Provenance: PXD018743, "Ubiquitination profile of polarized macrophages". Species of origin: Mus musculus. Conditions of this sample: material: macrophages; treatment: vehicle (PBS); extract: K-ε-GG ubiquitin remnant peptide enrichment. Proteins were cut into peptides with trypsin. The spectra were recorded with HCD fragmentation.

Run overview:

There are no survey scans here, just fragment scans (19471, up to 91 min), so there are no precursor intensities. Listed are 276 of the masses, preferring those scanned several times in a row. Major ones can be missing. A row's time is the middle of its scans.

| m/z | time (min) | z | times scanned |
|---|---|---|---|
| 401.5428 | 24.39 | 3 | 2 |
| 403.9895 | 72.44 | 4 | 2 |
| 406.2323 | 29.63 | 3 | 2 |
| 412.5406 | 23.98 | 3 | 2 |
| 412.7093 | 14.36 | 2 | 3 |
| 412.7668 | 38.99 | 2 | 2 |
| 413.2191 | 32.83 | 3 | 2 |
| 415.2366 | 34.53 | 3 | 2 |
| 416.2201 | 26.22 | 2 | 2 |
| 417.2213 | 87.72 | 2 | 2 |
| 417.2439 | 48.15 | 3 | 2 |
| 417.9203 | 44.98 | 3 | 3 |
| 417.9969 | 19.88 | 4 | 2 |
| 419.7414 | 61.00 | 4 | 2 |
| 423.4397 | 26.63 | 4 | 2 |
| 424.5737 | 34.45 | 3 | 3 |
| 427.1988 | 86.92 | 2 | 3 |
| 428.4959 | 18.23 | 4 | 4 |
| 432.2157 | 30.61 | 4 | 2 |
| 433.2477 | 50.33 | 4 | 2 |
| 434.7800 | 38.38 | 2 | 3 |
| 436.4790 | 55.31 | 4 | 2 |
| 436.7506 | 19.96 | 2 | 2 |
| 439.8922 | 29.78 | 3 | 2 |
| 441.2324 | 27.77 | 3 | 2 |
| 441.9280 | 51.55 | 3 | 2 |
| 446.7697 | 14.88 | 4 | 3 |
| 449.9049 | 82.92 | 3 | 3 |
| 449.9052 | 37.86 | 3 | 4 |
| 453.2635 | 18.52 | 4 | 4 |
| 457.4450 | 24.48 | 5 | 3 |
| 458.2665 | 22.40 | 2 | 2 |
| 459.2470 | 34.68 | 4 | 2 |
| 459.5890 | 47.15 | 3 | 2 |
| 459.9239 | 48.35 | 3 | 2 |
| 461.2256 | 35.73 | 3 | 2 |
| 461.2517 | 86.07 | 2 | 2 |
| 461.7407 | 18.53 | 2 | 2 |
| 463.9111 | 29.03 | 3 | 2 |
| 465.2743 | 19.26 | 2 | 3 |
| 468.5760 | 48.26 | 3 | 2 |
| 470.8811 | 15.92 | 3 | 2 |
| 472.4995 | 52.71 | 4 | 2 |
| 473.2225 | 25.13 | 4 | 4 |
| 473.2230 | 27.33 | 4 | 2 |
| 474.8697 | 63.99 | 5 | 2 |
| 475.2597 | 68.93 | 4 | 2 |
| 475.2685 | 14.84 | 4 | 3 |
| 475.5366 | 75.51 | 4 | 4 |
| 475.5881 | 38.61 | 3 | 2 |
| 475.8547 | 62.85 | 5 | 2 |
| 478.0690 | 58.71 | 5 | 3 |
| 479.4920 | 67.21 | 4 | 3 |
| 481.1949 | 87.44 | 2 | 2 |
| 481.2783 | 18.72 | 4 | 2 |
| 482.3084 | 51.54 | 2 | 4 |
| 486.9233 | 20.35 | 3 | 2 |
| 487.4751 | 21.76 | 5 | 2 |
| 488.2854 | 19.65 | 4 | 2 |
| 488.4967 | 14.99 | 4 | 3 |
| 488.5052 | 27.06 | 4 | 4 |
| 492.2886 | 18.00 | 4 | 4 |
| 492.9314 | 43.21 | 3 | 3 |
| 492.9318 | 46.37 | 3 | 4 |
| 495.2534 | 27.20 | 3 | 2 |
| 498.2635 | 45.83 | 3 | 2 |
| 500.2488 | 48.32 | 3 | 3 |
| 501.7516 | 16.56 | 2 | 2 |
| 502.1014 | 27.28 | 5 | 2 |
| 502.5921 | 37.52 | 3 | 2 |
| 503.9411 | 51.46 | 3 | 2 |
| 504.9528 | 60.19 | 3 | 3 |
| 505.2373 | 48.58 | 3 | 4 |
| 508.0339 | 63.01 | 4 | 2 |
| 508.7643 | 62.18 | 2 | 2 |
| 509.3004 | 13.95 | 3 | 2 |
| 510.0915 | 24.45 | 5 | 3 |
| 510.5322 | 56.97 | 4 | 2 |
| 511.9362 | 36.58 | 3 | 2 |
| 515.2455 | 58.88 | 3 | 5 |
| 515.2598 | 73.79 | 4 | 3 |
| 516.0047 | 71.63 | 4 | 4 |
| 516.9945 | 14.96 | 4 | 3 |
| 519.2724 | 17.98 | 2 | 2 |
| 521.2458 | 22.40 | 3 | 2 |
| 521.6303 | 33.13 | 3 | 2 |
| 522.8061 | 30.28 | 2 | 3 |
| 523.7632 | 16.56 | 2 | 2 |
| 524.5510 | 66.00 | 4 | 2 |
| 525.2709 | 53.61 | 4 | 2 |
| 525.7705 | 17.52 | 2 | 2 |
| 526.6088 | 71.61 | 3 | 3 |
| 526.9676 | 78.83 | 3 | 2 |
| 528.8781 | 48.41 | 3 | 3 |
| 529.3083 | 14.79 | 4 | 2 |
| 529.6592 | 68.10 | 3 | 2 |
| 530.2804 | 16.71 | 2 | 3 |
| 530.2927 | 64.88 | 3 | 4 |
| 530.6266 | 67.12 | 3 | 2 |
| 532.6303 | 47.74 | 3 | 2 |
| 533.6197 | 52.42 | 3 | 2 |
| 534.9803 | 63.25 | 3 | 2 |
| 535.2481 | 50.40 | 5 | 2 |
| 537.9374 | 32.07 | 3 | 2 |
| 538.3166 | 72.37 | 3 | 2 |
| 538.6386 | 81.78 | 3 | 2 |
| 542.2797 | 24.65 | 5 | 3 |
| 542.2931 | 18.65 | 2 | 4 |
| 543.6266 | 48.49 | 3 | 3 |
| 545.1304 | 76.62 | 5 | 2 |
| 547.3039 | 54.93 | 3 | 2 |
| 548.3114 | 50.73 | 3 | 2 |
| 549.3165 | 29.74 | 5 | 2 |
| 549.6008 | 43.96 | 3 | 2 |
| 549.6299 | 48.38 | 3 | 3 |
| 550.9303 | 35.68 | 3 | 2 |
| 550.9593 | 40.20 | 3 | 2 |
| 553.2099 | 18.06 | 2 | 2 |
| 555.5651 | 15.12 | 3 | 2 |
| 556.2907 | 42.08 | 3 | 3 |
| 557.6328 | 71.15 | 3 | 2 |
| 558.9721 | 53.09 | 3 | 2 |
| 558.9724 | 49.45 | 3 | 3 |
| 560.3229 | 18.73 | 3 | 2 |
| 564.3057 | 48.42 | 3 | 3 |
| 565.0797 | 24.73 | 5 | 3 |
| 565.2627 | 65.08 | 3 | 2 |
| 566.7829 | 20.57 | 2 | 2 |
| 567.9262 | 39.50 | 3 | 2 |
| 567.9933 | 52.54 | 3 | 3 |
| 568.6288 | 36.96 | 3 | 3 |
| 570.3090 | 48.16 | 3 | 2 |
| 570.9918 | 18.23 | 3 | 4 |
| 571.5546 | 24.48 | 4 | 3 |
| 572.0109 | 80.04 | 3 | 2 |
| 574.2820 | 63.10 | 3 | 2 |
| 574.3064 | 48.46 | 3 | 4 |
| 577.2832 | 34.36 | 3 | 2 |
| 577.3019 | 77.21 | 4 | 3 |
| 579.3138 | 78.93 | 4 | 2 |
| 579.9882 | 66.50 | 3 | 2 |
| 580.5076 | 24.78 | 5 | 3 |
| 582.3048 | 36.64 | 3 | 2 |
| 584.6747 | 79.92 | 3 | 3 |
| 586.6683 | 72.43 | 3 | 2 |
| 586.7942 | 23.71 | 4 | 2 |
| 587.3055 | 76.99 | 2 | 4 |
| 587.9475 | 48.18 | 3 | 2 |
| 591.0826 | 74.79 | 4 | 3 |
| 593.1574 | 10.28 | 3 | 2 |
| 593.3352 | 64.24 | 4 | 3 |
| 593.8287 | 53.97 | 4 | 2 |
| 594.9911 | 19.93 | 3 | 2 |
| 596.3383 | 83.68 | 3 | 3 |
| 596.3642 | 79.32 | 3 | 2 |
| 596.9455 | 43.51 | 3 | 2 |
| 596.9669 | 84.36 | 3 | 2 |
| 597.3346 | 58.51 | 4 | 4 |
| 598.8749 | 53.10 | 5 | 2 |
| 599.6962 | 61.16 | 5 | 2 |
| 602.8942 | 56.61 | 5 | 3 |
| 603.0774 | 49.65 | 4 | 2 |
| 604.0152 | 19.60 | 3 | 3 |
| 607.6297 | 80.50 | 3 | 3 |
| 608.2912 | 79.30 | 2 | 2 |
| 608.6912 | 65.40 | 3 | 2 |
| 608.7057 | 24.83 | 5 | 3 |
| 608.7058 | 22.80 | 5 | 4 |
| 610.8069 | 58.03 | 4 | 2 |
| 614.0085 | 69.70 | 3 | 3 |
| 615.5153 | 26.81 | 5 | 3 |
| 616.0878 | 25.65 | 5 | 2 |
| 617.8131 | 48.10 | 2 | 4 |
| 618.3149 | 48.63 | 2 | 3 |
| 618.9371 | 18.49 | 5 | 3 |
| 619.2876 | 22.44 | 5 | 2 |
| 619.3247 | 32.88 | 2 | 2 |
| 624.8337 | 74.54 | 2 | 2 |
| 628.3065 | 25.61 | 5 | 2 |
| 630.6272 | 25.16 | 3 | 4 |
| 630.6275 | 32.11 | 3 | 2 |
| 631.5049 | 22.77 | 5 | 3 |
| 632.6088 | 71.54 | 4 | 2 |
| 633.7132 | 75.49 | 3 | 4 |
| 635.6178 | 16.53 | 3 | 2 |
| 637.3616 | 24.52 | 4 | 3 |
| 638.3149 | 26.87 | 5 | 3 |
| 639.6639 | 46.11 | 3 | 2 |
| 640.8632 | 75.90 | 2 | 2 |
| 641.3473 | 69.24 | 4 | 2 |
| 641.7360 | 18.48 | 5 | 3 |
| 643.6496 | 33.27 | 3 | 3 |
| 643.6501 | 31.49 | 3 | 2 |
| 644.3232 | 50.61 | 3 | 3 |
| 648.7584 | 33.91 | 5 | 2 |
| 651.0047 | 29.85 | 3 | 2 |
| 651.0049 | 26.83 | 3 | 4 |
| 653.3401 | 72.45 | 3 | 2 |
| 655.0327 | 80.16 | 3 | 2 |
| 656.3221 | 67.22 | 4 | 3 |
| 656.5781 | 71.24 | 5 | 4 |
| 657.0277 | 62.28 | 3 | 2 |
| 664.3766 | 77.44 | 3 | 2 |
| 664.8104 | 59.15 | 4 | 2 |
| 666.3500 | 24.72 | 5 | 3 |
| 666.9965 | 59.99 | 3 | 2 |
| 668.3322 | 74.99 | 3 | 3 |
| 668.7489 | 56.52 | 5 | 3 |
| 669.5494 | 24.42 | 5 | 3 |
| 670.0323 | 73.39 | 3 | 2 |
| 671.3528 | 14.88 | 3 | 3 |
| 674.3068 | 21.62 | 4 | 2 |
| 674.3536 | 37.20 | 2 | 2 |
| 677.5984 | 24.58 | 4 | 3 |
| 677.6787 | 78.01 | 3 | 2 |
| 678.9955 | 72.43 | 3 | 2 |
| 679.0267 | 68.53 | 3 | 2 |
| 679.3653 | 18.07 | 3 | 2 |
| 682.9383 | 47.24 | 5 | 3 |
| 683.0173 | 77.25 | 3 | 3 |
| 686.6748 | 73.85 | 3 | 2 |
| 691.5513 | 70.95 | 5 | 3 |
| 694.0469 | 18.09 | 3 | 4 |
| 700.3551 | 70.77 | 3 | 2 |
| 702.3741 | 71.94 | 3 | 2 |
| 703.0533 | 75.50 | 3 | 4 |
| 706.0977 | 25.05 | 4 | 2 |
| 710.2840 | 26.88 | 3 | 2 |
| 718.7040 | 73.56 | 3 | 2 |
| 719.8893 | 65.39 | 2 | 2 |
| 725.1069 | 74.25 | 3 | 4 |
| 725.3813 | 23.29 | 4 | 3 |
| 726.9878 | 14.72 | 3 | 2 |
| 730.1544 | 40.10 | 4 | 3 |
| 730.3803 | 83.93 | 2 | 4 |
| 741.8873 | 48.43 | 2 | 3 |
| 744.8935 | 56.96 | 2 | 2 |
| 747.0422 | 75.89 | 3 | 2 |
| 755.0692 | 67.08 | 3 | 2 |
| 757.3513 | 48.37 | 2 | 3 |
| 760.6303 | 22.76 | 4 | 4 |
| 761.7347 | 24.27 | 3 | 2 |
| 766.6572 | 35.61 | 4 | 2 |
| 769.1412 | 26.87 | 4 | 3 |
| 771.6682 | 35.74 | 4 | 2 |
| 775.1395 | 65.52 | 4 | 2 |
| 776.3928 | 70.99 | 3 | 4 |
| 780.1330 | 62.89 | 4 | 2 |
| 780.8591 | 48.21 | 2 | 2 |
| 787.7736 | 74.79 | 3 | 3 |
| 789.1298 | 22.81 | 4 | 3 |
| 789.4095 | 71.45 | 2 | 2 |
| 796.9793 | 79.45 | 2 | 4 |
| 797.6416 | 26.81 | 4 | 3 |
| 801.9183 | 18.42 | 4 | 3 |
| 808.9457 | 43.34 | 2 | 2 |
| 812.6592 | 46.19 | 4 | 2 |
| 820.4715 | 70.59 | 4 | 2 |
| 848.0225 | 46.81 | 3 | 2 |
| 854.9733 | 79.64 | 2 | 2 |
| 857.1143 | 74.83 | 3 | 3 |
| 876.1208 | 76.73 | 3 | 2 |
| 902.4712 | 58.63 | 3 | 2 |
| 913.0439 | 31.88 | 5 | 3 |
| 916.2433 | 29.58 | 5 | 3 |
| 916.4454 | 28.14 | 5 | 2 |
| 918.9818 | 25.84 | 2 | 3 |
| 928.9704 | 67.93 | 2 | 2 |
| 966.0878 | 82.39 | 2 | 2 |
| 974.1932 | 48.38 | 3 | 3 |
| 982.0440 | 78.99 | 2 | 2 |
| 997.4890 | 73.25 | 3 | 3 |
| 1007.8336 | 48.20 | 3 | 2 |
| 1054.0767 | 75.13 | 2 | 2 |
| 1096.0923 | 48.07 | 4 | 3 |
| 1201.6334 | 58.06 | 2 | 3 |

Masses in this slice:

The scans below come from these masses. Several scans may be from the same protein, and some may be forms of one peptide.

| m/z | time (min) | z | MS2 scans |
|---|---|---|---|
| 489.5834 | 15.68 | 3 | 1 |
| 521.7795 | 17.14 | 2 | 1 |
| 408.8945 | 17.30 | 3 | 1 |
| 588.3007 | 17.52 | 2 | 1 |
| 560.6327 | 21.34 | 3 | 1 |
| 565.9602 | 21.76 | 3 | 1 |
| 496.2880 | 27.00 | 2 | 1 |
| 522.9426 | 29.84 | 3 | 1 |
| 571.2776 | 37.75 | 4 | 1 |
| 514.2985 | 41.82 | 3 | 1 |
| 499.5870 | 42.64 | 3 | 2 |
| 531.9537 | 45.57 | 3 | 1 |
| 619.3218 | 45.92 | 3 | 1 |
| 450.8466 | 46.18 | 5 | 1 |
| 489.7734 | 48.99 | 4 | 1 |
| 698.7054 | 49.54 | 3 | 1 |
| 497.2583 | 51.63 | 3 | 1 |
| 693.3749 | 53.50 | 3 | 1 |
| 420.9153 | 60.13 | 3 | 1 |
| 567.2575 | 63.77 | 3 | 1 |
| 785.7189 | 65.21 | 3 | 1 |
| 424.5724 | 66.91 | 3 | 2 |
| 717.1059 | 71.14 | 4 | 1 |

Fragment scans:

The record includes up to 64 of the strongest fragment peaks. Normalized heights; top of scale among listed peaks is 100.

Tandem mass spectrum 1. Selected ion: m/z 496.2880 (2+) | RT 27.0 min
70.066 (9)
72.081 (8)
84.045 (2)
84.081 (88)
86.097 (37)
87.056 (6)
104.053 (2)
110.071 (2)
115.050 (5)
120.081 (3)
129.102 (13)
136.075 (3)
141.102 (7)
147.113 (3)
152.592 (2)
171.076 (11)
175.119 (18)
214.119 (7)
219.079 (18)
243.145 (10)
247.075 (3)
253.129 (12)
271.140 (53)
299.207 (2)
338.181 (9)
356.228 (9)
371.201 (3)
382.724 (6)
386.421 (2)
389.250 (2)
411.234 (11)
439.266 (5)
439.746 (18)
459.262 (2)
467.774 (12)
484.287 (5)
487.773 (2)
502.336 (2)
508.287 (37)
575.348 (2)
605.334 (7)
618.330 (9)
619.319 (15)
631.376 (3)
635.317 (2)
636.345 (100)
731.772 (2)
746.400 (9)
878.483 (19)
Labelled peaks: 175.119 [y1 +R]; 338.181 [y2 +Y]; 508.287 [y4 +GL]; 636.345 [y5 +Q]; 878.483 [y6 +K(gg)]; 439.746 [y6 2+]; 356.228 [b2 +LK(gg)]; 484.287 [b3 +Q]; 619.319 [y5-NH3]; 487.773 [prec-NH3 2+]; 371.201 [internal K(gg)Q]; 84.045 [Q-NH3 immonium]; 86.097 [L/I immonium]; 136.075 [Y immonium]
Best candidate: LK(gg)QGLYR (very high, 98%)
Source protein: ATP-citrate synthase (Acly, Q91V92)

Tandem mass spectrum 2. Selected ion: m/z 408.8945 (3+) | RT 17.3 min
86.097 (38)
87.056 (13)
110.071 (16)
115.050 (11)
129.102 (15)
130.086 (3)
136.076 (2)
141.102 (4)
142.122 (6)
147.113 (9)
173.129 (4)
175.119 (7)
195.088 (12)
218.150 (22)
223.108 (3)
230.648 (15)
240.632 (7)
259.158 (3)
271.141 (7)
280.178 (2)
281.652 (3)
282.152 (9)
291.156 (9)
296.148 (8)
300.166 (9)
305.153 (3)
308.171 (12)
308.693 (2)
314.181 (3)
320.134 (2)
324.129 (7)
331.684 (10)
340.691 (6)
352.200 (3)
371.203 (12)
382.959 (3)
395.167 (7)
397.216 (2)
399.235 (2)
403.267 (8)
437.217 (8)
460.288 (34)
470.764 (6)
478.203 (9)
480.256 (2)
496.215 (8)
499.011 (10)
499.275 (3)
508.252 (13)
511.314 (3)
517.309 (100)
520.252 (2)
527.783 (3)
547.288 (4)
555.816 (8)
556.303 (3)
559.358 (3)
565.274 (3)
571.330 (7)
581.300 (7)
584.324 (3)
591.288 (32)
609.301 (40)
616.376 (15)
Labelled peaks: 147.113 [y1 +K]; 218.150 [y2 +A]; 460.288 [y3 +K(gg)]; 230.648 [y3 2+]; 517.309 [y4 +G]; 259.158 [y4 2+]; 616.376 [y5 +V]; 308.693 [y5 2+]; 527.783 [y9 2+]; 556.303 [y10 2+ +G]; 308.171 [b3 +LGH]; 437.217 [b4 +E]; 508.252 [b5 +A]; 609.301 [b6 +T]; 305.153 [b6 2+]; 129.102 [y1-H2O]; 130.086 [y1-NH3]; 547.288 [y10-H2O 2+]; 591.288 [b6-H2O]; 296.148 [b6-H2O 2+]; 280.178 [a3]; 480.256 [a5]; 581.300 [a6]; 195.088 [internal GH]; 300.166 [internal GK(gg)]; 314.181 [internal K(gg)A]; 324.129 [internal GHE]; 371.203 [internal GK(gg)A]; 395.167 [internal GHEA]; 399.235 [internal VGK(gg)]; 86.097 [L/I immonium]; 110.071 [H immonium]
Best candidate: LGHEATVGK(gg)AK (very high, 99%)
Source protein: ATP-citrate synthase (Acly, Q91V92)

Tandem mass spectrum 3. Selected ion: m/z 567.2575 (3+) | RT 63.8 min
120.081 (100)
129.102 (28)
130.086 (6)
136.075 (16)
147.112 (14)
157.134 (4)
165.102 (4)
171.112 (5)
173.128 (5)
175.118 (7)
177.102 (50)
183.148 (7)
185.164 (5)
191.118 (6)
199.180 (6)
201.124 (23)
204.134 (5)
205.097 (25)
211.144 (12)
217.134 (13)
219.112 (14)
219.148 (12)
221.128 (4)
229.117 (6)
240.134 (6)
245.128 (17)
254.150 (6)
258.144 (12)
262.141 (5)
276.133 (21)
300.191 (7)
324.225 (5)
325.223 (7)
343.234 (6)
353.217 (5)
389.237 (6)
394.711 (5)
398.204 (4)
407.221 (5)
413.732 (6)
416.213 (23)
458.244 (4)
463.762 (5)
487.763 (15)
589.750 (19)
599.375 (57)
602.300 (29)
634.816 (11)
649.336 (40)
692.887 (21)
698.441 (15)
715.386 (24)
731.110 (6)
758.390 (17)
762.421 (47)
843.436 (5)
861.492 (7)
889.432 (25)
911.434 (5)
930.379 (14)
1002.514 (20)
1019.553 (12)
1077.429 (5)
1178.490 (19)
Labelled peaks: 147.112 [y1 +K]; 262.141 [y2 +D]; 930.379 [y8]; 1077.429 [y9 +F]; 1178.490 [y10 +T]; 589.750 [y10 2+]; 205.097 [b2 +GF]; 276.133 [b3 +A]; 129.102 [y1-H2O]; 130.086 [y1-NH3]; 177.102 [a2]; 120.081 [F immonium]
Best candidate: GFAFVTFDDHDSVDK (high, 95%)
Source protein: Heterogeneous nuclear ribonucleoprotein A1 (Hnrnpa1, P49312)

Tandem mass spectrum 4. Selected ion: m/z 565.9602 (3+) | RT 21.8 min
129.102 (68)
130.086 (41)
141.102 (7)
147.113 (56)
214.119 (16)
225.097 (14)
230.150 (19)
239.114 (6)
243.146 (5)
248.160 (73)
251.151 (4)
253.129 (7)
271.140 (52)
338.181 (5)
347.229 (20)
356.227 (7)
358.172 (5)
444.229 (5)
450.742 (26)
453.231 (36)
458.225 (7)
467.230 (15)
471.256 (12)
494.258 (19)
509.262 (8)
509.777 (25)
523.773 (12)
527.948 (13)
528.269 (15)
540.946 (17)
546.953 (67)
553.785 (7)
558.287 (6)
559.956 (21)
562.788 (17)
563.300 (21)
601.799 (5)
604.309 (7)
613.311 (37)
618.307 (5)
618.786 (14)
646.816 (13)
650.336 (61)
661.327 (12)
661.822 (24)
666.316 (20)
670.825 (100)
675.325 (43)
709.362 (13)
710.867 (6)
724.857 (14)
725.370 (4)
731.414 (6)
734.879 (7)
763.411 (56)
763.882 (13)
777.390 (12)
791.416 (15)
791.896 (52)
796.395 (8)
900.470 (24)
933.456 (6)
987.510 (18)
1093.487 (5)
Labelled peaks: 147.113 [y1 +K]; 248.160 [y2 +T]; 347.229 [y3 +V]; 563.300 [y5 +SE]; 650.336 [y6 +S]; 763.411 [y7 +L]; 900.470 [y8 +H]; 450.742 [y8 2+]; 987.510 [y9 +S]; 494.258 [y9 2+]; 562.788 [y10 2+ +H]; 613.311 [y11 2+ +T]; 670.825 [y12 2+ +D]; 791.896 [y13 2+ +K(gg)]; 528.269 [y13 3+]; 356.227 [b2 +LK(gg)]; 471.256 [b3 +D]; 709.362 [b5 +TH]; 796.395 [b6 +S]; 933.456 [b7 +H]; 467.230 [b7 2+]; 523.773 [b8 2+ +L]; 675.325 [b11 2+ +SSE]; 724.857 [b12 2+ +V]; 129.102 [y1-H2O]; 130.086 [y1-NH3]; 230.150 [y2-H2O]; 553.785 [y10-H2O 2+]; 604.309 [y11-H2O 2+]; 661.822 [y12-H2O 2+]; 458.225 [b7-H2O 2+]; 558.287 [b9-H2O 2+]; 601.799 [b10-H2O 2+]; 666.316 [b11-H2O 2+]; 559.956 [prec-H2O 3+]; 225.097 [internal HS]; 239.114 [internal TH]; 251.151 [internal HL]; 338.181 [internal SHL]; 358.172 [internal K(gg)D]
Best candidate: LK(gg)DTHSHLSSEVTK (very high, 99%)
Source protein: MKIAA0846 protein (Rasgrp3, Q69ZX7)

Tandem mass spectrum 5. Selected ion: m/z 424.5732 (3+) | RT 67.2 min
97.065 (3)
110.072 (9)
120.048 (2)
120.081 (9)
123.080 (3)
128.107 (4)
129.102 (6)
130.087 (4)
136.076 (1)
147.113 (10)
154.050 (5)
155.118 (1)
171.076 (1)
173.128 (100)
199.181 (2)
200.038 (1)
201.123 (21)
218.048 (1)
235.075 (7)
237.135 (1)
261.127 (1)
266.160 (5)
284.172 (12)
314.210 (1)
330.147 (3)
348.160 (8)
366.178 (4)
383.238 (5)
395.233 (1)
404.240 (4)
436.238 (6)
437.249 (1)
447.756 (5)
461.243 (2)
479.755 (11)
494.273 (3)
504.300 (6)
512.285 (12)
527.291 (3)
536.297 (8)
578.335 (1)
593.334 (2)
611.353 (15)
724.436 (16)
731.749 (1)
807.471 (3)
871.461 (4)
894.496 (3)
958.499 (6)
Labelled peaks: 147.113 [y1 +K]; 284.172 [y2 +H]; 383.238 [y3 +V]; 512.285 [y4 +E]; 611.353 [y5 +V]; 724.436 [y6 +L]; 436.238 [y7 2+ +M(ox)]; 958.499 [y8 +S]; 479.755 [y8 2+]; 536.297 [y9 2+ +L]; 201.123 [b2 +SL]; 314.210 [b3 +L]; 129.102 [y1-H2O]; 130.087 [y1-NH3]; 266.160 [y2-H2O]; 494.273 [y4-H2O]; 593.334 [y5-H2O]; 807.471 [y7-CH4SO]; 404.240 [y7-CH4SO 2+]; 447.756 [y8-CH4SO 2+]; 504.300 [y9-CH4SO 2+]; 527.291 [y9-H2O 2+]; 173.128 [a2]; 235.075 [internal SM(ox)]; 237.135 [internal VH]; 261.127 [internal M(ox)L]; 330.147 [internal LSM(ox)-H2O]; 348.160 [internal LSM(ox)]; 366.178 [internal EVH]; 461.243 [internal LLSM(ox)]; 110.072 [H immonium]
Best candidate: SLLSM(ox)LVEVHK (very high, 99%)
Source protein: Carboxypeptidase D (Cpd, O89001)

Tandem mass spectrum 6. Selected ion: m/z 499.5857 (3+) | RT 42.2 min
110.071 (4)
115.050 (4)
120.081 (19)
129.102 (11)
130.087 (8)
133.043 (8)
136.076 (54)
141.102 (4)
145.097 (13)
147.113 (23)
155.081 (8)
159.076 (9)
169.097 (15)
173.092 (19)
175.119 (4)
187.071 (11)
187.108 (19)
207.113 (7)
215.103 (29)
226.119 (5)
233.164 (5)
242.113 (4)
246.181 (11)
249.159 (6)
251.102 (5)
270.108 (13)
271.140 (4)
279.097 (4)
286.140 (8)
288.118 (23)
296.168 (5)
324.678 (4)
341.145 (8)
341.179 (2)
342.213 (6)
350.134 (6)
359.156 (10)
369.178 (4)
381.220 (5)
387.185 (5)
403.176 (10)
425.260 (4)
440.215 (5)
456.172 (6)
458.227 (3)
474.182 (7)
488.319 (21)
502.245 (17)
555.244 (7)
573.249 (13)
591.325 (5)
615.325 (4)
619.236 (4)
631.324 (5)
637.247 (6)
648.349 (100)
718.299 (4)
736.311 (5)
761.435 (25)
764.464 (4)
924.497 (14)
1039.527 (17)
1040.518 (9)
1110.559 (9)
Labelled peaks: 147.113 [y1 +K]; 246.181 [y2 +V]; 488.319 [y3 +K(gg)]; 648.349 [y4 +C(cam)]; 324.678 [y4 2+]; 761.435 [y5 +I]; 381.220 [y5 2+]; 924.497 [y6 +Y]; 1039.527 [y7 +D]; 1110.559 [y8 +A]; 215.103 [b2 +VD]; 286.140 [b3 +A]; 387.185 [b4 +T]; 458.227 [b5 +A]; 573.249 [b6 +D]; 736.311 [b7 +Y]; 129.102 [y1-H2O]; 130.087 [y1-NH3]; 631.324 [y4-NH3]; 369.178 [b4-H2O]; 440.215 [b5-H2O]; 555.244 [b6-H2O]; 718.299 [b7-H2O]; 187.108 [a2]; 145.097 [internal AT-CO]; 155.081 [internal AT-H2O]; 159.076 [internal DA-CO]; 173.092 [internal AT]; 187.071 [internal DA]; 251.102 [internal DY-CO]; 270.108 [internal DAT-H2O]; 279.097 [internal DY]; 288.118 [internal DAT]; 342.213 [internal K(gg)V]; 350.134 [internal ADY]; 359.156 [internal DATA]; 403.176 [internal C(cam)K(gg)]; 502.245 [internal C(cam)K(gg)V]; 615.325 [internal IC(cam)K(gg)V]; 133.043 [C(cam) immonium]; 136.076 [Y immonium]
Best candidate: VDATADYIC(cam)K(gg)VK (very high, 99%)
Source protein: ATP-citrate synthase (Acly, Q91V92)

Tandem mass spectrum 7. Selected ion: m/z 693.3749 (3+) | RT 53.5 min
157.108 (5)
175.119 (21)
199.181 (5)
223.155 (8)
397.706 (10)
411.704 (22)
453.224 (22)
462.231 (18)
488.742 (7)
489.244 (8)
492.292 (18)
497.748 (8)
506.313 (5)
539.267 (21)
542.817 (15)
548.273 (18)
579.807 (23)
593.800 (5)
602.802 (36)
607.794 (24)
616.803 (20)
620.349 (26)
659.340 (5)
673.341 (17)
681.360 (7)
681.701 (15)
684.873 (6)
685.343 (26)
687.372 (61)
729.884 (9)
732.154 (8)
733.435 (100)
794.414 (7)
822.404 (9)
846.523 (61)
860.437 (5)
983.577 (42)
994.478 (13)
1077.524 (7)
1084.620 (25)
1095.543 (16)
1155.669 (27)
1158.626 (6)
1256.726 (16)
Labelled peaks: 175.119 [y1 +R]; 506.313 [y4 +FAL]; 620.349 [y5 +N]; 733.435 [y6 +L]; 846.523 [y7 +I]; 983.577 [y8 +H]; 492.292 [y8 2+]; 1084.620 [y9 +T]; 542.817 [y9 2+]; 1155.669 [y10 +A]; 1256.726 [y11 +T]; 685.343 [b6]; 822.404 [b7 +H]; 411.704 [b7 2+]; 462.231 [b8 2+ +T]; 994.478 [b9 +A]; 497.748 [b9 2+]; 1095.543 [b10 +T]; 548.273 [b10 2+]; 616.803 [b11 2+ +H]; 673.341 [b12 2+ +I]; 729.884 [b13 2+ +L]; 860.437 [b15 2+ +NF]; 157.108 [y1-H2O]; 453.224 [b8-H2O 2+]; 488.742 [b9-H2O 2+]; 489.244 [b9-NH3 2+]; 1077.524 [b10-H2O]; 539.267 [b10-H2O 2+]; 607.794 [b11-H2O 2+]; 794.414 [a7]; 687.372 [prec-H2O 3+]
Best candidate: RPVMSNHTATHILNFALR (very high, 99%)
Source protein: Alanine--tRNA ligase, cytoplasmic (Aars1, Q8BGQ7)

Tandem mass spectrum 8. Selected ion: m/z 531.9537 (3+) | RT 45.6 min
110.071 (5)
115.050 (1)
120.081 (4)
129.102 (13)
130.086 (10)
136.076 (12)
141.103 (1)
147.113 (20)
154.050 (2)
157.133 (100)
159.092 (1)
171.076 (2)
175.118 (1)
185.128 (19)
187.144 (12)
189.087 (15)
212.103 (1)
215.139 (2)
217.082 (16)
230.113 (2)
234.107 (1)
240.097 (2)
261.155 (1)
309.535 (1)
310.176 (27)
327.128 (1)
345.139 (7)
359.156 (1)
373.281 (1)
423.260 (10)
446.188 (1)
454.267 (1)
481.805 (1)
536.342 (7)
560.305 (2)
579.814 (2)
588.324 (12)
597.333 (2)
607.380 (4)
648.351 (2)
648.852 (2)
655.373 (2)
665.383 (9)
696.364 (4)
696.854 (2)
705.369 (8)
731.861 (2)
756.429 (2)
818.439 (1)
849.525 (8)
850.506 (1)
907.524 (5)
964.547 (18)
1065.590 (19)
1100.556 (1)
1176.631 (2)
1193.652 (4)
Labelled peaks: 147.113 [y1 +K]; 310.176 [y2 +Y]; 423.260 [y3 +L]; 536.342 [y4 +L]; 665.383 [y5 +E]; 907.524 [y6 +K(gg)]; 454.267 [y6 2+]; 964.547 [y7 +G]; 1065.590 [y8 +T]; 1193.652 [y9 +Q]; 597.333 [y9 2+]; 705.369 [y11 2+ +SE]; 185.128 [b2 +AI]; 129.102 [y1-H2O]; 130.086 [y1-NH3]; 1176.631 [y9-NH3]; 588.324 [y9-H2O 2+]; 696.364 [y11-H2O 2+]; 696.854 [y11-NH3 2+]; 157.133 [a2]; 189.087 [internal SE-CO]; 212.103 [internal QT-H2O]; 217.082 [internal SE]; 230.113 [internal QT]; 327.128 [internal SEQ-H2O]; 345.139 [internal SEQ]; 359.156 [internal EQT]; 446.188 [internal SEQT]; 136.076 [Y immonium]
Best candidate: AISEQTGK(gg)ELLYK (very high, 99%)
Source protein: ATP-citrate synthase (Acly, Q91V92)

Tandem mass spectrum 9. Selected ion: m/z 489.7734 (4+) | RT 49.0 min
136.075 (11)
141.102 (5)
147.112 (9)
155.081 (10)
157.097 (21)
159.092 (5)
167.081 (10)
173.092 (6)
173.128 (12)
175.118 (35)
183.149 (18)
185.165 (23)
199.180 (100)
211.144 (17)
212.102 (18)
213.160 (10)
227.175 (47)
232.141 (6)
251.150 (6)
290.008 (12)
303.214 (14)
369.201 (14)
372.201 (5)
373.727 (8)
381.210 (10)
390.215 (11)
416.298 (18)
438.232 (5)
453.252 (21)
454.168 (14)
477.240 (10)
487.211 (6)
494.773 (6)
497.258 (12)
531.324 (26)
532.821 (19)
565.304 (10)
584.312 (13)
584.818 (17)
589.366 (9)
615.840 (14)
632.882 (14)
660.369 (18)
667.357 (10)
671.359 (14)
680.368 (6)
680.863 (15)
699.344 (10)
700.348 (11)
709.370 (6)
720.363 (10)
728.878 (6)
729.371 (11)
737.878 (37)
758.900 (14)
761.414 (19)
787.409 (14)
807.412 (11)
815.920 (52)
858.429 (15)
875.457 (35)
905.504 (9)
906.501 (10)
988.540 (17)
Labelled peaks: 175.118 [y1 +R]; 303.214 [y2 +K]; 416.298 [y3 +I]; 531.324 [y4 +D]; 660.369 [y5 +E]; 761.414 [y6 +T]; 381.210 [y6 2+]; 875.457 [y7 +N]; 438.232 [y7 2+]; 988.540 [y8 +L]; 494.773 [y8 2+]; 615.840 [y9 2+ +K(gg)]; 680.368 [y10 2+ +E]; 737.878 [y11 2+ +D]; 787.409 [y12 2+ +V]; 815.920 [y13 2+ +G]; 227.175 [b2 +LL]; 372.201 [y6-H2O 2+]; 858.429 [y7-NH3]; 671.359 [y10-H2O 2+]; 728.878 [y11-H2O 2+]; 729.371 [y11-NH3 2+]; 807.412 [y13-NH3 2+]; 199.180 [a2]; 157.097 [internal VG]; 185.165 [internal LV-CO]; 213.160 [internal LV]; 487.211 [internal DEK(gg)]
Best candidate: LLVGVDEK(gg)LNTEDIKR (very high, 99%)
Source protein: ATP-citrate synthase (Acly, Q91V92)

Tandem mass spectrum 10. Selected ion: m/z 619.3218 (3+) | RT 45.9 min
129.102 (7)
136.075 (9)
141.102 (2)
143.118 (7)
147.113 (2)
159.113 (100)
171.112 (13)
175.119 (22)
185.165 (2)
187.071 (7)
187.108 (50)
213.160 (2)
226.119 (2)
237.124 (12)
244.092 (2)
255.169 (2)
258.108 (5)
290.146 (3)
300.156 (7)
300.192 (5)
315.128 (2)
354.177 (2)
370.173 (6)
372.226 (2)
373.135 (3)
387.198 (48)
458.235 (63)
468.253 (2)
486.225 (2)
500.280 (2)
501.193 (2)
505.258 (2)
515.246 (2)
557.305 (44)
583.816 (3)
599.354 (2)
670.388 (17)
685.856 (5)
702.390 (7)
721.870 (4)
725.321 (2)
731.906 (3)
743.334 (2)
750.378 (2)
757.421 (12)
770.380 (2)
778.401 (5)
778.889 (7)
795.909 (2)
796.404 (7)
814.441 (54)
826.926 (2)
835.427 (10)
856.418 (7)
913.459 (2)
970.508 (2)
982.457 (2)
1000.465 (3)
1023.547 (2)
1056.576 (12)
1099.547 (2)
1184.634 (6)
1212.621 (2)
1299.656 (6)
Labelled peaks: 175.119 [y1 +R]; 290.146 [y2 +D]; 387.198 [y3 +P]; 458.235 [y4 +A]; 557.305 [y5 +V]; 670.388 [y6 +L]; 757.421 [y7 +S]; 814.441 [y8 +G]; 1056.576 [y9 +K(gg)]; 1184.634 [y10 +Q]; 685.856 [y12 2+ +AD]; 750.378 [y13 2+ +E]; 778.889 [y14 2+ +G]; 835.427 [y15 2+ +L]; 187.108 [b2 +SV]; 300.192 [b3 +L]; 1099.547 [b10]; 1299.656 [b12 +SL]; 370.173 [y3-NH3]; 583.816 [y10-H2O 2+]; 770.380 [y14-NH3 2+]; 159.113 [a2]; 143.118 [internal LG-CO]; 171.112 [internal LG]; 185.165 [internal VL-CO]; 187.071 [internal GE]; 213.160 [internal VL]; 244.092 [internal DQ]; 258.108 [internal GEA]; 300.156 [internal LGE]; 315.128 [internal ADQ]; 373.135 [internal GEAD]; 500.280 [internal K(gg)GSL]
Best candidate: SVLGEADQK(gg)GSLVAPDR (very high, 99%)
Source protein: Alanine--tRNA ligase, cytoplasmic (Aars1, Q8BGQ7)

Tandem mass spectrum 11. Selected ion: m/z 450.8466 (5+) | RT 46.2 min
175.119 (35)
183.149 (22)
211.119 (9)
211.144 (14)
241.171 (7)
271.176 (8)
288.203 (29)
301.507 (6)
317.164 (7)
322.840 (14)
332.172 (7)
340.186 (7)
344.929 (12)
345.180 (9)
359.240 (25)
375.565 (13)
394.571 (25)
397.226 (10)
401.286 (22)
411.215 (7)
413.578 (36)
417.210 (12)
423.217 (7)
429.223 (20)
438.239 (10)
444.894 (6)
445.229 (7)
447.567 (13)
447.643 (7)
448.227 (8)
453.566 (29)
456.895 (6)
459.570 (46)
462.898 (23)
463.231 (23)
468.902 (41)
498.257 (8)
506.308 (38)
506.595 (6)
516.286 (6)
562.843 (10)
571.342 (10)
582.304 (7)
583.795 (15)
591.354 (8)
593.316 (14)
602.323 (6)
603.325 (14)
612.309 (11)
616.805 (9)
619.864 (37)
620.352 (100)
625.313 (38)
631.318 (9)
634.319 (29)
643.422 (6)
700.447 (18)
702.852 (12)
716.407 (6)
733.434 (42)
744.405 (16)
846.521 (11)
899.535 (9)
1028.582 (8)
Compared with scan 7, the neutral mass is about 172.09 Da heavier. Recurring here: that scan's y1, y4, y5, y6 and y7. Shifted by that mass, divided by the ion's charge: scan 7's b9 2+ to 583.795 (b10 2+ here), b10 2+ to 634.319 (b11 2+ here), b11 2+ to 702.852 (b12 2+ here).
Labelled peaks: 175.119 [y1 +R]; 288.203 [y2 +L]; 359.240 [y3 +A]; 506.308 [y4 +F]; 620.352 [y5 +N]; 733.434 [y6 +L]; 846.521 [y7 +I]; 429.223 [b7 2+]; 332.172 [b8 3+ +H]; 583.795 [b10 2+ +TA]; 634.319 [b11 2+ +T]; 423.217 [b11 3+]; 702.852 [b12 2+ +H]; 468.902 [b12 3+]; 506.595 [b13 3+ +I]; 582.304 [b15 3+ +LN]; 271.176 [y2-NH3]; 603.325 [y5-NH3]; 716.407 [y6-NH3]; 625.313 [b11-H2O 2+]
Best candidate: RRPVM(ox)SNHTATHILNFALR (very high, 99%)
Source protein: Alanine--tRNA ligase, cytoplasmic (Aars1, Q8BGQ7)

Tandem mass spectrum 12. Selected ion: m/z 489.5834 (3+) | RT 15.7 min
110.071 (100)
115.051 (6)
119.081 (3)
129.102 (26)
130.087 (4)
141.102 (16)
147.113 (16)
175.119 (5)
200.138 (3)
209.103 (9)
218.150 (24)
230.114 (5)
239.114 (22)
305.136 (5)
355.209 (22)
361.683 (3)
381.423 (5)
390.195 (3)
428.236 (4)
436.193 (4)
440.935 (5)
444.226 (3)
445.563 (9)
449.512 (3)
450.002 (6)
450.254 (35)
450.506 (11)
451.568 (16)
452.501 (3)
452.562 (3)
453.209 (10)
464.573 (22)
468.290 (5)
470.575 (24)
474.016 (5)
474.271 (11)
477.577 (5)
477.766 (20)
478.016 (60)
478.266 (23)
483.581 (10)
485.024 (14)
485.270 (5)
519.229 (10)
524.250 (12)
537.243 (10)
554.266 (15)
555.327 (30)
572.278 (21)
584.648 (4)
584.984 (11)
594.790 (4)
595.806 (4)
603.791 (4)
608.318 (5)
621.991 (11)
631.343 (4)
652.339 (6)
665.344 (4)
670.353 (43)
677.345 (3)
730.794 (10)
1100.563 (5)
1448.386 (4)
Labelled peaks: 147.113 [y1 +K]; 218.150 [y2 +A]; 355.209 [y3 +H]; 468.290 [y4 +L]; 555.327 [y5 +S]; 670.353 [y6 +D]; 1100.563 [y9 +STK(gg)]; 665.344 [y11 2+ +TQ]; 239.114 [b2 +HT]; 129.102 [y1-H2O]; 130.087 [y1-NH3]; 200.138 [y2-H2O]; 652.339 [y6-H2O]; 436.193 [b4-H2O]; 537.243 [b5-H2O]; 390.195 [b6-H2O 2+]; 483.581 [prec-H2O 3+]; 453.209 [internal DSLH]; 110.071 [H immonium]
Best candidate: HTQSTK(gg)DSLHAK (very high, 99%)
Source protein: Phosphorylase b kinase regulatory subunit alpha, liver isoform (Phka2, Q8BWJ3)

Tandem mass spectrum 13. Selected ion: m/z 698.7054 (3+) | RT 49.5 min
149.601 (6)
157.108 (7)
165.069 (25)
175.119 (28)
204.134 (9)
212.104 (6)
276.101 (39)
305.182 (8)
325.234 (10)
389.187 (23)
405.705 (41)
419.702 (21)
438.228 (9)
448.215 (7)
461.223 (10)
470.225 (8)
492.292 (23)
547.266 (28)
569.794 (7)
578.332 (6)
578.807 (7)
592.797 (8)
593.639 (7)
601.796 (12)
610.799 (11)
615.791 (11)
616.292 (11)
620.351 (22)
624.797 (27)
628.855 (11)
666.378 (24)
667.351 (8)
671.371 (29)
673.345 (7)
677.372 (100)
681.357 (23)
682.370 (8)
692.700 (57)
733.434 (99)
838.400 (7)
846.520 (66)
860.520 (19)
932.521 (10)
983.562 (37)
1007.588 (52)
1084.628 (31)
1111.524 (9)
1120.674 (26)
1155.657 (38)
Against scan 7, this peptide measures about 15.99 Da heavier. Recurring here: that scan's y1, y5, y6, y7, y8, y8 2+, y9 and y10. Moved by the same mass, divided by the ion's charge: that scan's b7 to 838.400, b7 2+ to 419.702, b8 2+ to 470.225, b10 to 1111.524, b11 2+ to 624.797.
Labelled peaks: 175.119 [y1 +R]; 620.351 [y5]; 733.434 [y6 +L]; 846.520 [y7 +I]; 983.562 [y8 +H]; 492.292 [y8 2+]; 1084.628 [y9 +T]; 1155.657 [y10 +A]; 578.332 [y10 2+]; 628.855 [y11 2+ +T]; 838.400 [b7]; 419.702 [b7 2+]; 470.225 [b8 2+ +T]; 1111.524 [b10 +AT]; 624.797 [b11 2+ +H]; 157.108 [y1-H2O]; 461.223 [b8-H2O 2+]; 547.266 [b10-H2O 2+]; 615.791 [b11-H2O 2+]; 616.292 [b11-NH3 2+]; 325.234 [a3]; 677.372 [prec-CH4SO 3+]; 692.700 [prec-H2O 3+]
Best candidate: RPVM(ox)SNHTATHILNFALR (high, 90%)
Source protein: Alanine--tRNA ligase, cytoplasmic (Aars1, Q8BGQ7)

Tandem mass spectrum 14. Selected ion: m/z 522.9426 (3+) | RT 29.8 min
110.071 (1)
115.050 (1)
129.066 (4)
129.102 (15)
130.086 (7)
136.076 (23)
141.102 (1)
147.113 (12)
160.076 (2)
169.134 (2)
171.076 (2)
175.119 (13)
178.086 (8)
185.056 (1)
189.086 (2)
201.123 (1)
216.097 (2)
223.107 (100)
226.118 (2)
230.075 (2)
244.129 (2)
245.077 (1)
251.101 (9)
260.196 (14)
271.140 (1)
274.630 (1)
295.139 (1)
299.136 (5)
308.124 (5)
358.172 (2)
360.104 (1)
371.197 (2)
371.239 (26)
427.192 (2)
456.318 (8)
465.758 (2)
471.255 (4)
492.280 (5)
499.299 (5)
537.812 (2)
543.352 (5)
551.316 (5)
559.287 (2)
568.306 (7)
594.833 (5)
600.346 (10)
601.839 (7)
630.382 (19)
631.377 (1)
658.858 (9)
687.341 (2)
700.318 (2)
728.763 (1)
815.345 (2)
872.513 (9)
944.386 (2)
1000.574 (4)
Labelled peaks: 147.113 [y1 +K]; 260.196 [y2 +L]; 456.318 [y4 +PV]; 543.352 [y5 +S]; 630.382 [y6 +S]; 872.513 [y7 +K(gg)]; 1000.574 [y8 +Q]; 551.316 [y9 2+ +T]; 594.833 [y10 2+ +S]; 658.858 [y12 2+ +GA]; 251.101 [b2 +SY]; 308.124 [b3 +G]; 129.102 [y1-H2O]; 130.086 [y1-NH3]; 492.280 [y8-NH3 2+]; 223.107 [a2]; 129.066 [internal GA]; 171.076 [internal ST-H2O]; 189.086 [internal ST]; 216.097 [internal GAS]; 136.076 [Y immonium]
Best candidate: SYGASTQK(gg)SSPVLK (very high, 99%)
Source protein: non-specific serine/threonine protein kinase (Trp53rka, Q5U452)

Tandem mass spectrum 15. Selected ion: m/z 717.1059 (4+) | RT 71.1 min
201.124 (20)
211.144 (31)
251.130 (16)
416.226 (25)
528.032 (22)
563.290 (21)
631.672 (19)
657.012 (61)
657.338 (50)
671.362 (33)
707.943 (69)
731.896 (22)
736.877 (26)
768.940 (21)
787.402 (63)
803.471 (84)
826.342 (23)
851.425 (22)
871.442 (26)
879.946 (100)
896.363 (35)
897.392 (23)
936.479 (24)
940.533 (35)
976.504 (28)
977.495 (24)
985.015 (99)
Labelled peaks: 803.471 [y6]; 940.533 [y7 +H]; 671.362 [y11 2+]; 736.877 [y12 2+ +M]; 787.402 [y13 2+ +T]; 851.425 [y14 2+ +Q]; 879.946 [y15 2+ +G]; 936.479 [y16 2+ +L]; 985.015 [y17 2+ +P]; 657.012 [y17 3+]; 896.363 [b8]; 871.442 [y15-NH3 2+]; 976.504 [y17-NH3 2+]; 201.124 [internal SL]; 211.144 [internal PL]
Best candidate: ASADEQFFPLGQTMSNSLHSIK(gg)SVR at M+1 (high, 90%)
Source protein: Phosphorylase b kinase regulatory subunit alpha, liver isoform (Phka2, Q8BWJ3)

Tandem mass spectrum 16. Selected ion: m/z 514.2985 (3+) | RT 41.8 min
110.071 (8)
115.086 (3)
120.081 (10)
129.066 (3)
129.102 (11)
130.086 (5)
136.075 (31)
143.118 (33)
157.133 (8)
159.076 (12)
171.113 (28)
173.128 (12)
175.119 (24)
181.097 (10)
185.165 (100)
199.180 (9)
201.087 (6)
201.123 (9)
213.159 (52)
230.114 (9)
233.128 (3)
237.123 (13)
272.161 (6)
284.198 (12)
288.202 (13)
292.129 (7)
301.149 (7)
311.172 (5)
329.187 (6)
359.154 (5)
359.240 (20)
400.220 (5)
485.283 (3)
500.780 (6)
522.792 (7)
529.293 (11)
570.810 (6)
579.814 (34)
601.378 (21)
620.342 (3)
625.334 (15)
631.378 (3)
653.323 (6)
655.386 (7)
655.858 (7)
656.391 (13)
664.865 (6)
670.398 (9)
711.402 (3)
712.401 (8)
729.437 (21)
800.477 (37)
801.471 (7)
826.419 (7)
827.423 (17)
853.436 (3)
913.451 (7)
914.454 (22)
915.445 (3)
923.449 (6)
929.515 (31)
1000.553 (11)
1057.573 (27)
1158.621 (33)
Labelled peaks: 175.119 [y1 +R]; 288.202 [y2 +L]; 359.240 [y3 +A]; 601.378 [y4 +K(gg)]; 729.437 [y5 +Q]; 800.477 [y6 +A]; 929.515 [y7 +E]; 1000.553 [y8 +A]; 500.780 [y8 2+]; 1057.573 [y9 +G]; 529.293 [y9 2+]; 1158.621 [y10 +T]; 579.814 [y10 2+]; 664.865 [y12 2+ +AV]; 213.159 [b2 +IV]; 284.198 [b3 +A]; 570.810 [y10-H2O 2+]; 620.342 [y11-H2O 2+]; 655.858 [y12-H2O 2+]; 185.165 [a2]; 129.066 [internal GA]; 143.118 [internal VA-CO]; 159.076 [internal TG]; 171.113 [internal VA]; 173.128 [internal VT-CO]; 201.087 [internal AE]; 201.123 [internal VT]; 230.114 [internal TGA]; 272.161 [internal AVT]; 359.154 [internal TGAE]
Best candidate: IVAVTGAEAQK(gg)ALR (very high, 99%)
Source protein: Alanine--tRNA ligase, cytoplasmic (Aars1, Q8BGQ7)

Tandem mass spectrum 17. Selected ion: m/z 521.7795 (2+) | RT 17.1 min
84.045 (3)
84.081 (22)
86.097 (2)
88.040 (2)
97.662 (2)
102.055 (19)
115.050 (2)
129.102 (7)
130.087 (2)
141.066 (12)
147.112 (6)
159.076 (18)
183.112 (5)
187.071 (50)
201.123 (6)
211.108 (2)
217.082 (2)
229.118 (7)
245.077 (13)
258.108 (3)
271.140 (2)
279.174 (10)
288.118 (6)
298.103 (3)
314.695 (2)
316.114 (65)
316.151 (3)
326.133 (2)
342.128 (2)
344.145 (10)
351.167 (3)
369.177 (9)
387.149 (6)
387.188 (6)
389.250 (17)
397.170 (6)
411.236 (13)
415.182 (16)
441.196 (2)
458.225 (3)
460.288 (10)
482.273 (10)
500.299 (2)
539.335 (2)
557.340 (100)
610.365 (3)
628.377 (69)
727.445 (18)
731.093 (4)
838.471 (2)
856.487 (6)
Labelled peaks: 147.112 [y1 +K]; 389.250 [y2 +K(gg)]; 460.288 [y3 +A]; 557.340 [y4 +P]; 279.174 [y4 2+]; 628.377 [y5 +A]; 314.695 [y5 2+]; 727.445 [y6 +V]; 856.487 [y7 +E]; 187.071 [b2 +AD]; 316.114 [b3 +E]; 415.182 [b4 +V]; 129.102 [y1-H2O]; 130.087 [y1-NH3]; 838.471 [y7-H2O]; 298.103 [b3-H2O]; 397.170 [b4-H2O]; 159.076 [a2]; 288.118 [a3]; 387.188 [a4]; 201.123 [internal EV-CO]; 211.108 [internal EV-H2O]; 217.082 [internal DE-CO]; 229.118 [internal EV]; 245.077 [internal DE]; 326.133 [internal DEV-H2O]; 344.145 [internal DEV]; 411.236 [internal PAK(gg)]; 482.273 [internal APAK(gg)]; 84.045 [E-H2O immonium]; 84.081 [K-NH3 immonium]; 88.040 [D immonium]; 102.055 [E immonium]
Best candidate: ADEVAPAK(gg)K (very high, 99%)
Source protein: ATP-citrate synthase (Acly, Q91V92)

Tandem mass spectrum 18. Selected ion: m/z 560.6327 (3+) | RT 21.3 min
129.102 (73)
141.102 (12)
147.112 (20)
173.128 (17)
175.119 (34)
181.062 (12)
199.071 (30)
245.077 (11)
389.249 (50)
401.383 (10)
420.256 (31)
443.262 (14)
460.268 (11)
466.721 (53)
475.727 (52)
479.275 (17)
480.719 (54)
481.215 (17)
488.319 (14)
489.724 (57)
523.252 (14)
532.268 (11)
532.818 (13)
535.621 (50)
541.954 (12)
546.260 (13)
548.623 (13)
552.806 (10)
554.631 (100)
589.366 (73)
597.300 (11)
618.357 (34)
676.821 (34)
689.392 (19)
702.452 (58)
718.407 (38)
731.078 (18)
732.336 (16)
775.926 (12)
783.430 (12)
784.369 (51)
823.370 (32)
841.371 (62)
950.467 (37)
Labelled peaks: 147.112 [y1 +K]; 389.249 [y2 +K(gg)]; 488.319 [y3 +V]; 589.366 [y4 +T]; 702.452 [y5 +L]; 420.256 [y6 2+ +H]; 532.818 [y9 2+ +PGA]; 718.407 [y12 2+ +SQR]; 479.275 [y12 3+]; 775.926 [y13 2+ +D]; 245.077 [b2 +ED]; 841.371 [b8]; 489.724 [b9 2+ +H]; 546.260 [b10 2+ +L]; 129.102 [y1-H2O]; 823.370 [b8-H2O]; 480.719 [b9-H2O 2+]; 481.215 [b9-NH3 2+]; 554.631 [prec-H2O 3+]; 443.262 [internal TVK(gg)]
Best candidate: EDSQRPGAHLTVK(gg)K (very high, 99%)
Source protein: Heterogeneous nuclear ribonucleoprotein A1 (Hnrnpa1, P49312)

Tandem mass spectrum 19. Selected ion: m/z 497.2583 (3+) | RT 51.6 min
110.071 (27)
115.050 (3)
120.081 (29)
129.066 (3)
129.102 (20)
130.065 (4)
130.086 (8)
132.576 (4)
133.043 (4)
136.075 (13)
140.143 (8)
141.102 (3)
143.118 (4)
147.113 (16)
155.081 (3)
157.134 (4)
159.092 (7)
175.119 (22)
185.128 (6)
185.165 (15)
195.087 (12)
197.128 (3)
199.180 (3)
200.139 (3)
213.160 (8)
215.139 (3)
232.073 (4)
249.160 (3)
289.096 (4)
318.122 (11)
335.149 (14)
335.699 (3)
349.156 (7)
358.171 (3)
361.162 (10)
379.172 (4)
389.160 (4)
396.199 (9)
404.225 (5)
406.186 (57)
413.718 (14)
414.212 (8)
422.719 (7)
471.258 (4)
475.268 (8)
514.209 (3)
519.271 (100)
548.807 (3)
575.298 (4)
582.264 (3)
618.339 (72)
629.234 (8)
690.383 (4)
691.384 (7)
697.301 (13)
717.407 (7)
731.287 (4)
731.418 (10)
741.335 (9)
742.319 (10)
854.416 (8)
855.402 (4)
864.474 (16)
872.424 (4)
Labelled peaks: 175.119 [y1 +R]; 335.149 [y2 +C(cam)]; 406.186 [y3 +A]; 519.271 [y4 +L]; 618.339 [y5 +V]; 731.418 [y6 +L]; 289.096 [b2 +QC(cam)]; 872.424 [b6]; 318.122 [y2-NH3]; 389.160 [y3-NH3]; 514.209 [b3-NH3]; 629.234 [b4-NH3]; 741.335 [b5-H2O]; 742.319 [b5-NH3]; 854.416 [b6-H2O]; 855.402 [b6-NH3]; 157.134 [internal LA-CO]; 185.128 [internal LA]; 185.165 [internal LV-CO]; 213.160 [internal LV]; 232.073 [internal AC(cam)]; 358.171 [internal K(gg)D]; 471.258 [internal K(gg)DL]; 133.043 [C(cam) immonium]
Best candidate: QC(cam)K(gg)DLLVLAC(cam)R (very high, 99%)
Source protein: MKIAA0846 protein (Rasgrp3, Q69ZX7)

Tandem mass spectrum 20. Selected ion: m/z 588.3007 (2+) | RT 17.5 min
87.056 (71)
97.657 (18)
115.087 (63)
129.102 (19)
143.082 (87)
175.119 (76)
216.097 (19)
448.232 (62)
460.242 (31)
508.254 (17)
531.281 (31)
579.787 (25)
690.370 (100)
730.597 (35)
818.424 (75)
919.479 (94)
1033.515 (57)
Labelled peaks: 175.119 [y1 +R]; 448.232 [y3 +C(cam)I]; 690.370 [y4 +K(gg)]; 818.424 [y5 +Q]; 919.479 [y6 +T]; 460.242 [y6 2+]; 1033.515 [y7 +N]; 143.082 [b2 +AA]; 508.254 [y7-H2O 2+]; 115.087 [a2]; 579.787 [prec-NH3 2+]; 216.097 [internal NT]; 87.056 [N immonium]
Best candidate: AANTQK(gg)C(cam)IR (very high, 99%)
Source protein: Alanine--tRNA ligase, cytoplasmic (Aars1, Q8BGQ7)

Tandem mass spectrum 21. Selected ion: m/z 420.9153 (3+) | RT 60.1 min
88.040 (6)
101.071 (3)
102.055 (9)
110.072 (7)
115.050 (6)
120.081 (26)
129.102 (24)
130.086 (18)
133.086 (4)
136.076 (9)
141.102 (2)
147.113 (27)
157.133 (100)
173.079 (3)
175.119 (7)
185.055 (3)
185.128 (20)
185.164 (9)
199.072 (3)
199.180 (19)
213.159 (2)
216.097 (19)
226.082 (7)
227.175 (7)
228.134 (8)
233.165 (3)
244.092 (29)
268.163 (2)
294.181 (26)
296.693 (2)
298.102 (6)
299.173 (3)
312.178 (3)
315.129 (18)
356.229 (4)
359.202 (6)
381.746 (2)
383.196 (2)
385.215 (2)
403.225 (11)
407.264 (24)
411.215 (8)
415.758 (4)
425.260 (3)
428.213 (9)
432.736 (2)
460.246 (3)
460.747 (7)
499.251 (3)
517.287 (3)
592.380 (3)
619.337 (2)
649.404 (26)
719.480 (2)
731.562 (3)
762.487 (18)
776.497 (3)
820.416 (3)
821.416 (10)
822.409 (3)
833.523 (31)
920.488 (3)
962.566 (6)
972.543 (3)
Labelled peaks: 147.113 [y1 +K]; 294.181 [y2 +F]; 407.264 [y3 +L]; 649.404 [y4 +K(gg)]; 762.487 [y5 +L]; 381.746 [y5 2+]; 833.523 [y6 +A]; 962.566 [y7 +E]; 185.128 [b2 +AL]; 299.173 [b3 +N]; 428.213 [b4 +E]; 499.251 [b5 +A]; 129.102 [y1-H2O]; 130.086 [y1-NH3]; 157.133 [a2]; 216.097 [internal NE-CO]; 226.082 [internal NE-H2O]; 228.134 [internal LN]; 244.092 [internal NE]; 315.129 [internal NEA]; 356.229 [internal LK(gg)]; 102.055 [E immonium]; 120.081 [F immonium]
Best candidate: ALNEALK(gg)LFK (very high, 99%)
Source protein: Alanine--tRNA ligase, cytoplasmic (Aars1, Q8BGQ7)

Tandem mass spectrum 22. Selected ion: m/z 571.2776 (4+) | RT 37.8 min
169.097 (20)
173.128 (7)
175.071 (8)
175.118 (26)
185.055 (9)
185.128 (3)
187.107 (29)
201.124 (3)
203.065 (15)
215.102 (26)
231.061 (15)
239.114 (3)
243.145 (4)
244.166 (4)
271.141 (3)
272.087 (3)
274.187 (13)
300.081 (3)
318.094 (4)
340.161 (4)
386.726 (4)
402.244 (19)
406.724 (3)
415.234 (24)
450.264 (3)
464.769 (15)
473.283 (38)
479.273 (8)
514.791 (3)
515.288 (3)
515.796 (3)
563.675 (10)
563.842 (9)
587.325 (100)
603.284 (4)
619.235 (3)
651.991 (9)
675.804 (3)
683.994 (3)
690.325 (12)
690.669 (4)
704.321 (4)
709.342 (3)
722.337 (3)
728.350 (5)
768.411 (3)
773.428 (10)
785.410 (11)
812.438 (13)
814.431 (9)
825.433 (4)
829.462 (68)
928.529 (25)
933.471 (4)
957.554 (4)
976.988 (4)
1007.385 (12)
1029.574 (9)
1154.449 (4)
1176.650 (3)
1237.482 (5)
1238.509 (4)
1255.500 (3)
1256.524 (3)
Labelled peaks: 175.118 [y1 +R]; 274.187 [y2 +V]; 402.244 [y3 +Q]; 473.283 [y4 +A]; 587.325 [y5 +N]; 829.462 [y6 +K(gg)]; 415.234 [y6 2+]; 928.529 [y7 +V]; 464.769 [y7 2+]; 1029.574 [y8 +T]; 515.288 [y8 2+]; 1176.650 [y9 +F]; 825.433 [y13 2+]; 933.471 [y15 2+ +SE]; 976.988 [y16 2+ +S]; 728.350 [y18 3+ +DD]; 215.102 [b2 +VD]; 812.438 [y6-NH3]; 406.724 [y6-NH3 2+]; 187.107 [a2]; 173.128 [internal TV-CO]; 175.071 [internal SS]; 185.055 [internal DS-H2O]; 201.124 [internal TV]; 203.065 [internal DS]; 231.061 [internal DD]; 300.081 [internal DDS-H2O]; 318.094 [internal DDS]
Best candidate: VDDSSEDKTEFTVK(gg)NAQVR (very high, 99%)
Source protein: Alanine--tRNA ligase, cytoplasmic (Aars1, Q8BGQ7)

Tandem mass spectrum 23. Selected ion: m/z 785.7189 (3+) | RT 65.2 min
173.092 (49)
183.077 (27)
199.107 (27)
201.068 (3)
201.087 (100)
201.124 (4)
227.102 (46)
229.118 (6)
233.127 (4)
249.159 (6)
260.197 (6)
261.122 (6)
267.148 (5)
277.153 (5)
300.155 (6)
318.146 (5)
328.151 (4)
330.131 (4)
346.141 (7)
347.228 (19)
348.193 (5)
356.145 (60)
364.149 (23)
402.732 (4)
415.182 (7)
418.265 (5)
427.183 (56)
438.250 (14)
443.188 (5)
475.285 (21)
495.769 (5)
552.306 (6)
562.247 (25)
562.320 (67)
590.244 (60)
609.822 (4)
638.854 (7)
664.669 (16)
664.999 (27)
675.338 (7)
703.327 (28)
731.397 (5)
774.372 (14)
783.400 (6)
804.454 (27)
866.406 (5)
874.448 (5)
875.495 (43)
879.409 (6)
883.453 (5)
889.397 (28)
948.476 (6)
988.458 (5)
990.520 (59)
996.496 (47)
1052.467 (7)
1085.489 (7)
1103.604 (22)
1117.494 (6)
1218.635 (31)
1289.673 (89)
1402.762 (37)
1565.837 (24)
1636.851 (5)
Labelled peaks: 260.197 [y2 +LK]; 347.228 [y3 +S]; 418.265 [y4 +A]; 475.285 [y5 +G]; 562.320 [y6 +S]; 804.454 [y7 +K(gg)]; 402.732 [y7 2+]; 875.495 [y8 +A]; 438.250 [y8 2+]; 990.520 [y9 +D]; 495.769 [y9 2+]; 1103.604 [y10 +L]; 552.306 [y10 2+]; 1218.635 [y11 +D]; 609.822 [y11 2+]; 1289.673 [y12 +A]; 1402.762 [y13 +I]; 1565.837 [y14 +Y]; 783.400 [y14 2+]; 1636.851 [y15 +A]; 883.453 [y16 2+ +E]; 996.496 [y18 2+ +PE]; 664.669 [y18 3+]; 201.087 [b2 +EA]; 364.149 [b3 +Y]; 590.244 [b5 +PE]; 201.124 [y4-NH3 2+]; 874.448 [y16-H2O 2+]; 183.077 [b2-H2O]; 346.141 [b3-H2O]; 443.188 [b4-H2O]; 173.092 [a2]; 562.247 [a5]; 199.107 [internal PE-CO]; 227.102 [internal PE]; 229.118 [internal DL]; 233.127 [internal YP-CO]; 249.159 [internal YI-CO]; 261.122 [internal YP]; 277.153 [internal YI]; 300.155 [internal IAD]; 330.131 [internal EEA]; 348.193 [internal AYI]; 356.145 [internal PEE]; 415.182 [internal ADLD]; 427.183 [internal PEEA]; 703.327 [internal PEEAYI]; 664.999 [y18 3+ isotope]
Best candidate: EAYPEEAYIADLDAK(gg)SGASLK (very high, 99%)
Source protein: ATP-citrate synthase (Acly, Q91V92)

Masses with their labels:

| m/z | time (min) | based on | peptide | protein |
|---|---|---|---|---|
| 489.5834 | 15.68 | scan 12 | HTQSTK(gg)DSLHAK | Phka2 |
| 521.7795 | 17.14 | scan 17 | ADEVAPAK(gg)K | Acly |
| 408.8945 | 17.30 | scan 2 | LGHEATVGK(gg)AK | Acly |
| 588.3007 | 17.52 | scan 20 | AANTQK(gg)C(cam)IR | Aars1 |
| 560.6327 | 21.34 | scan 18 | EDSQRPGAHLTVK(gg)K | Hnrnpa1 |
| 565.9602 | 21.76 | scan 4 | LK(gg)DTHSHLSSEVTK | Rasgrp3 |
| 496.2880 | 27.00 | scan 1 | LK(gg)QGLYR | Acly |
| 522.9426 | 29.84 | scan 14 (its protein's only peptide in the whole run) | SYGASTQK(gg)SSPVLK | Trp53rka (rests on one peptide) |
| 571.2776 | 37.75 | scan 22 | VDDSSEDKTEFTVK(gg)NAQVR | Aars1 |
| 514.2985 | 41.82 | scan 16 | IVAVTGAEAQK(gg)ALR | Aars1 |
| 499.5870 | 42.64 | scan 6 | VDATADYIC(cam)K(gg)VK | Acly |
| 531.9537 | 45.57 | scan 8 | AISEQTGK(gg)ELLYK | Acly |
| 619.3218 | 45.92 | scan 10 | SVLGEADQK(gg)GSLVAPDR | Aars1 |
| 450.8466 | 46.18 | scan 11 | RRPVM(ox)SNHTATHILNFALR | Aars1 |
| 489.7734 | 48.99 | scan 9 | LLVGVDEK(gg)LNTEDIKR | Acly |
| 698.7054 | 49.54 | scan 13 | RPVM(ox)SNHTATHILNFALR | Aars1 |
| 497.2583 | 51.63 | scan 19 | QC(cam)K(gg)DLLVLAC(cam)R | Rasgrp3 |
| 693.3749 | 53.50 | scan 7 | RPVMSNHTATHILNFALR | Aars1 |
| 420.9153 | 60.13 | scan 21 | ALNEALK(gg)LFK | Aars1 |
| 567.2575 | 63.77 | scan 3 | GFAFVTFDDHDSVDK | Hnrnpa1 |
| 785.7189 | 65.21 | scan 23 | EAYPEEAYIADLDAK(gg)SGASLK | Acly |
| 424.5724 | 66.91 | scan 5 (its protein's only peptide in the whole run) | SLLSM(ox)LVEVHK | Cpd (rests on one peptide) |
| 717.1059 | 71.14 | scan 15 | ASADEQFFPLGQTMSNSLHSIK(gg)SVR at M+1 | Phka2 |

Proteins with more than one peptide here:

- Scans 1, 2, 6, 8, 9, 17 and 23: 7 peptides of ATP-citrate synthase (Acly, Q91V92). These scans cover residues 5-17, 89-99, 152-167, 221-232, 245-265, 461-469 and 1069-1075 of its 1091 residues.
- Scans 3 and 18: 2 peptides of Heterogeneous nuclear ribonucleoprotein A1 (Hnrnpa1, P49312). These scans cover residues 93-106 and 147-161 of its 320 residues.
- Scans 4 and 19: 2 peptides of MKIAA0846 protein (Rasgrp3, Q69ZX7). These scans cover residues 258-271 and 537-547 of its 693 residues.
- Scans 7, 10, 11, 13, 16, 20, 21 and 22: 7 peptides of Alanine--tRNA ligase, cytoplasmic (Aars1, Q8BGQ7). These scans cover residues 69-77, 551-569, 598-633, 752-765 and 870-879 of its 968 residues.
- Scans 12 and 15: 2 peptides of Phosphorylase b kinase regulatory subunit alpha, liver isoform (Phka2, Q8BWJ3). These scans cover residues 104-115 and 1014-1038 of its 1235 residues.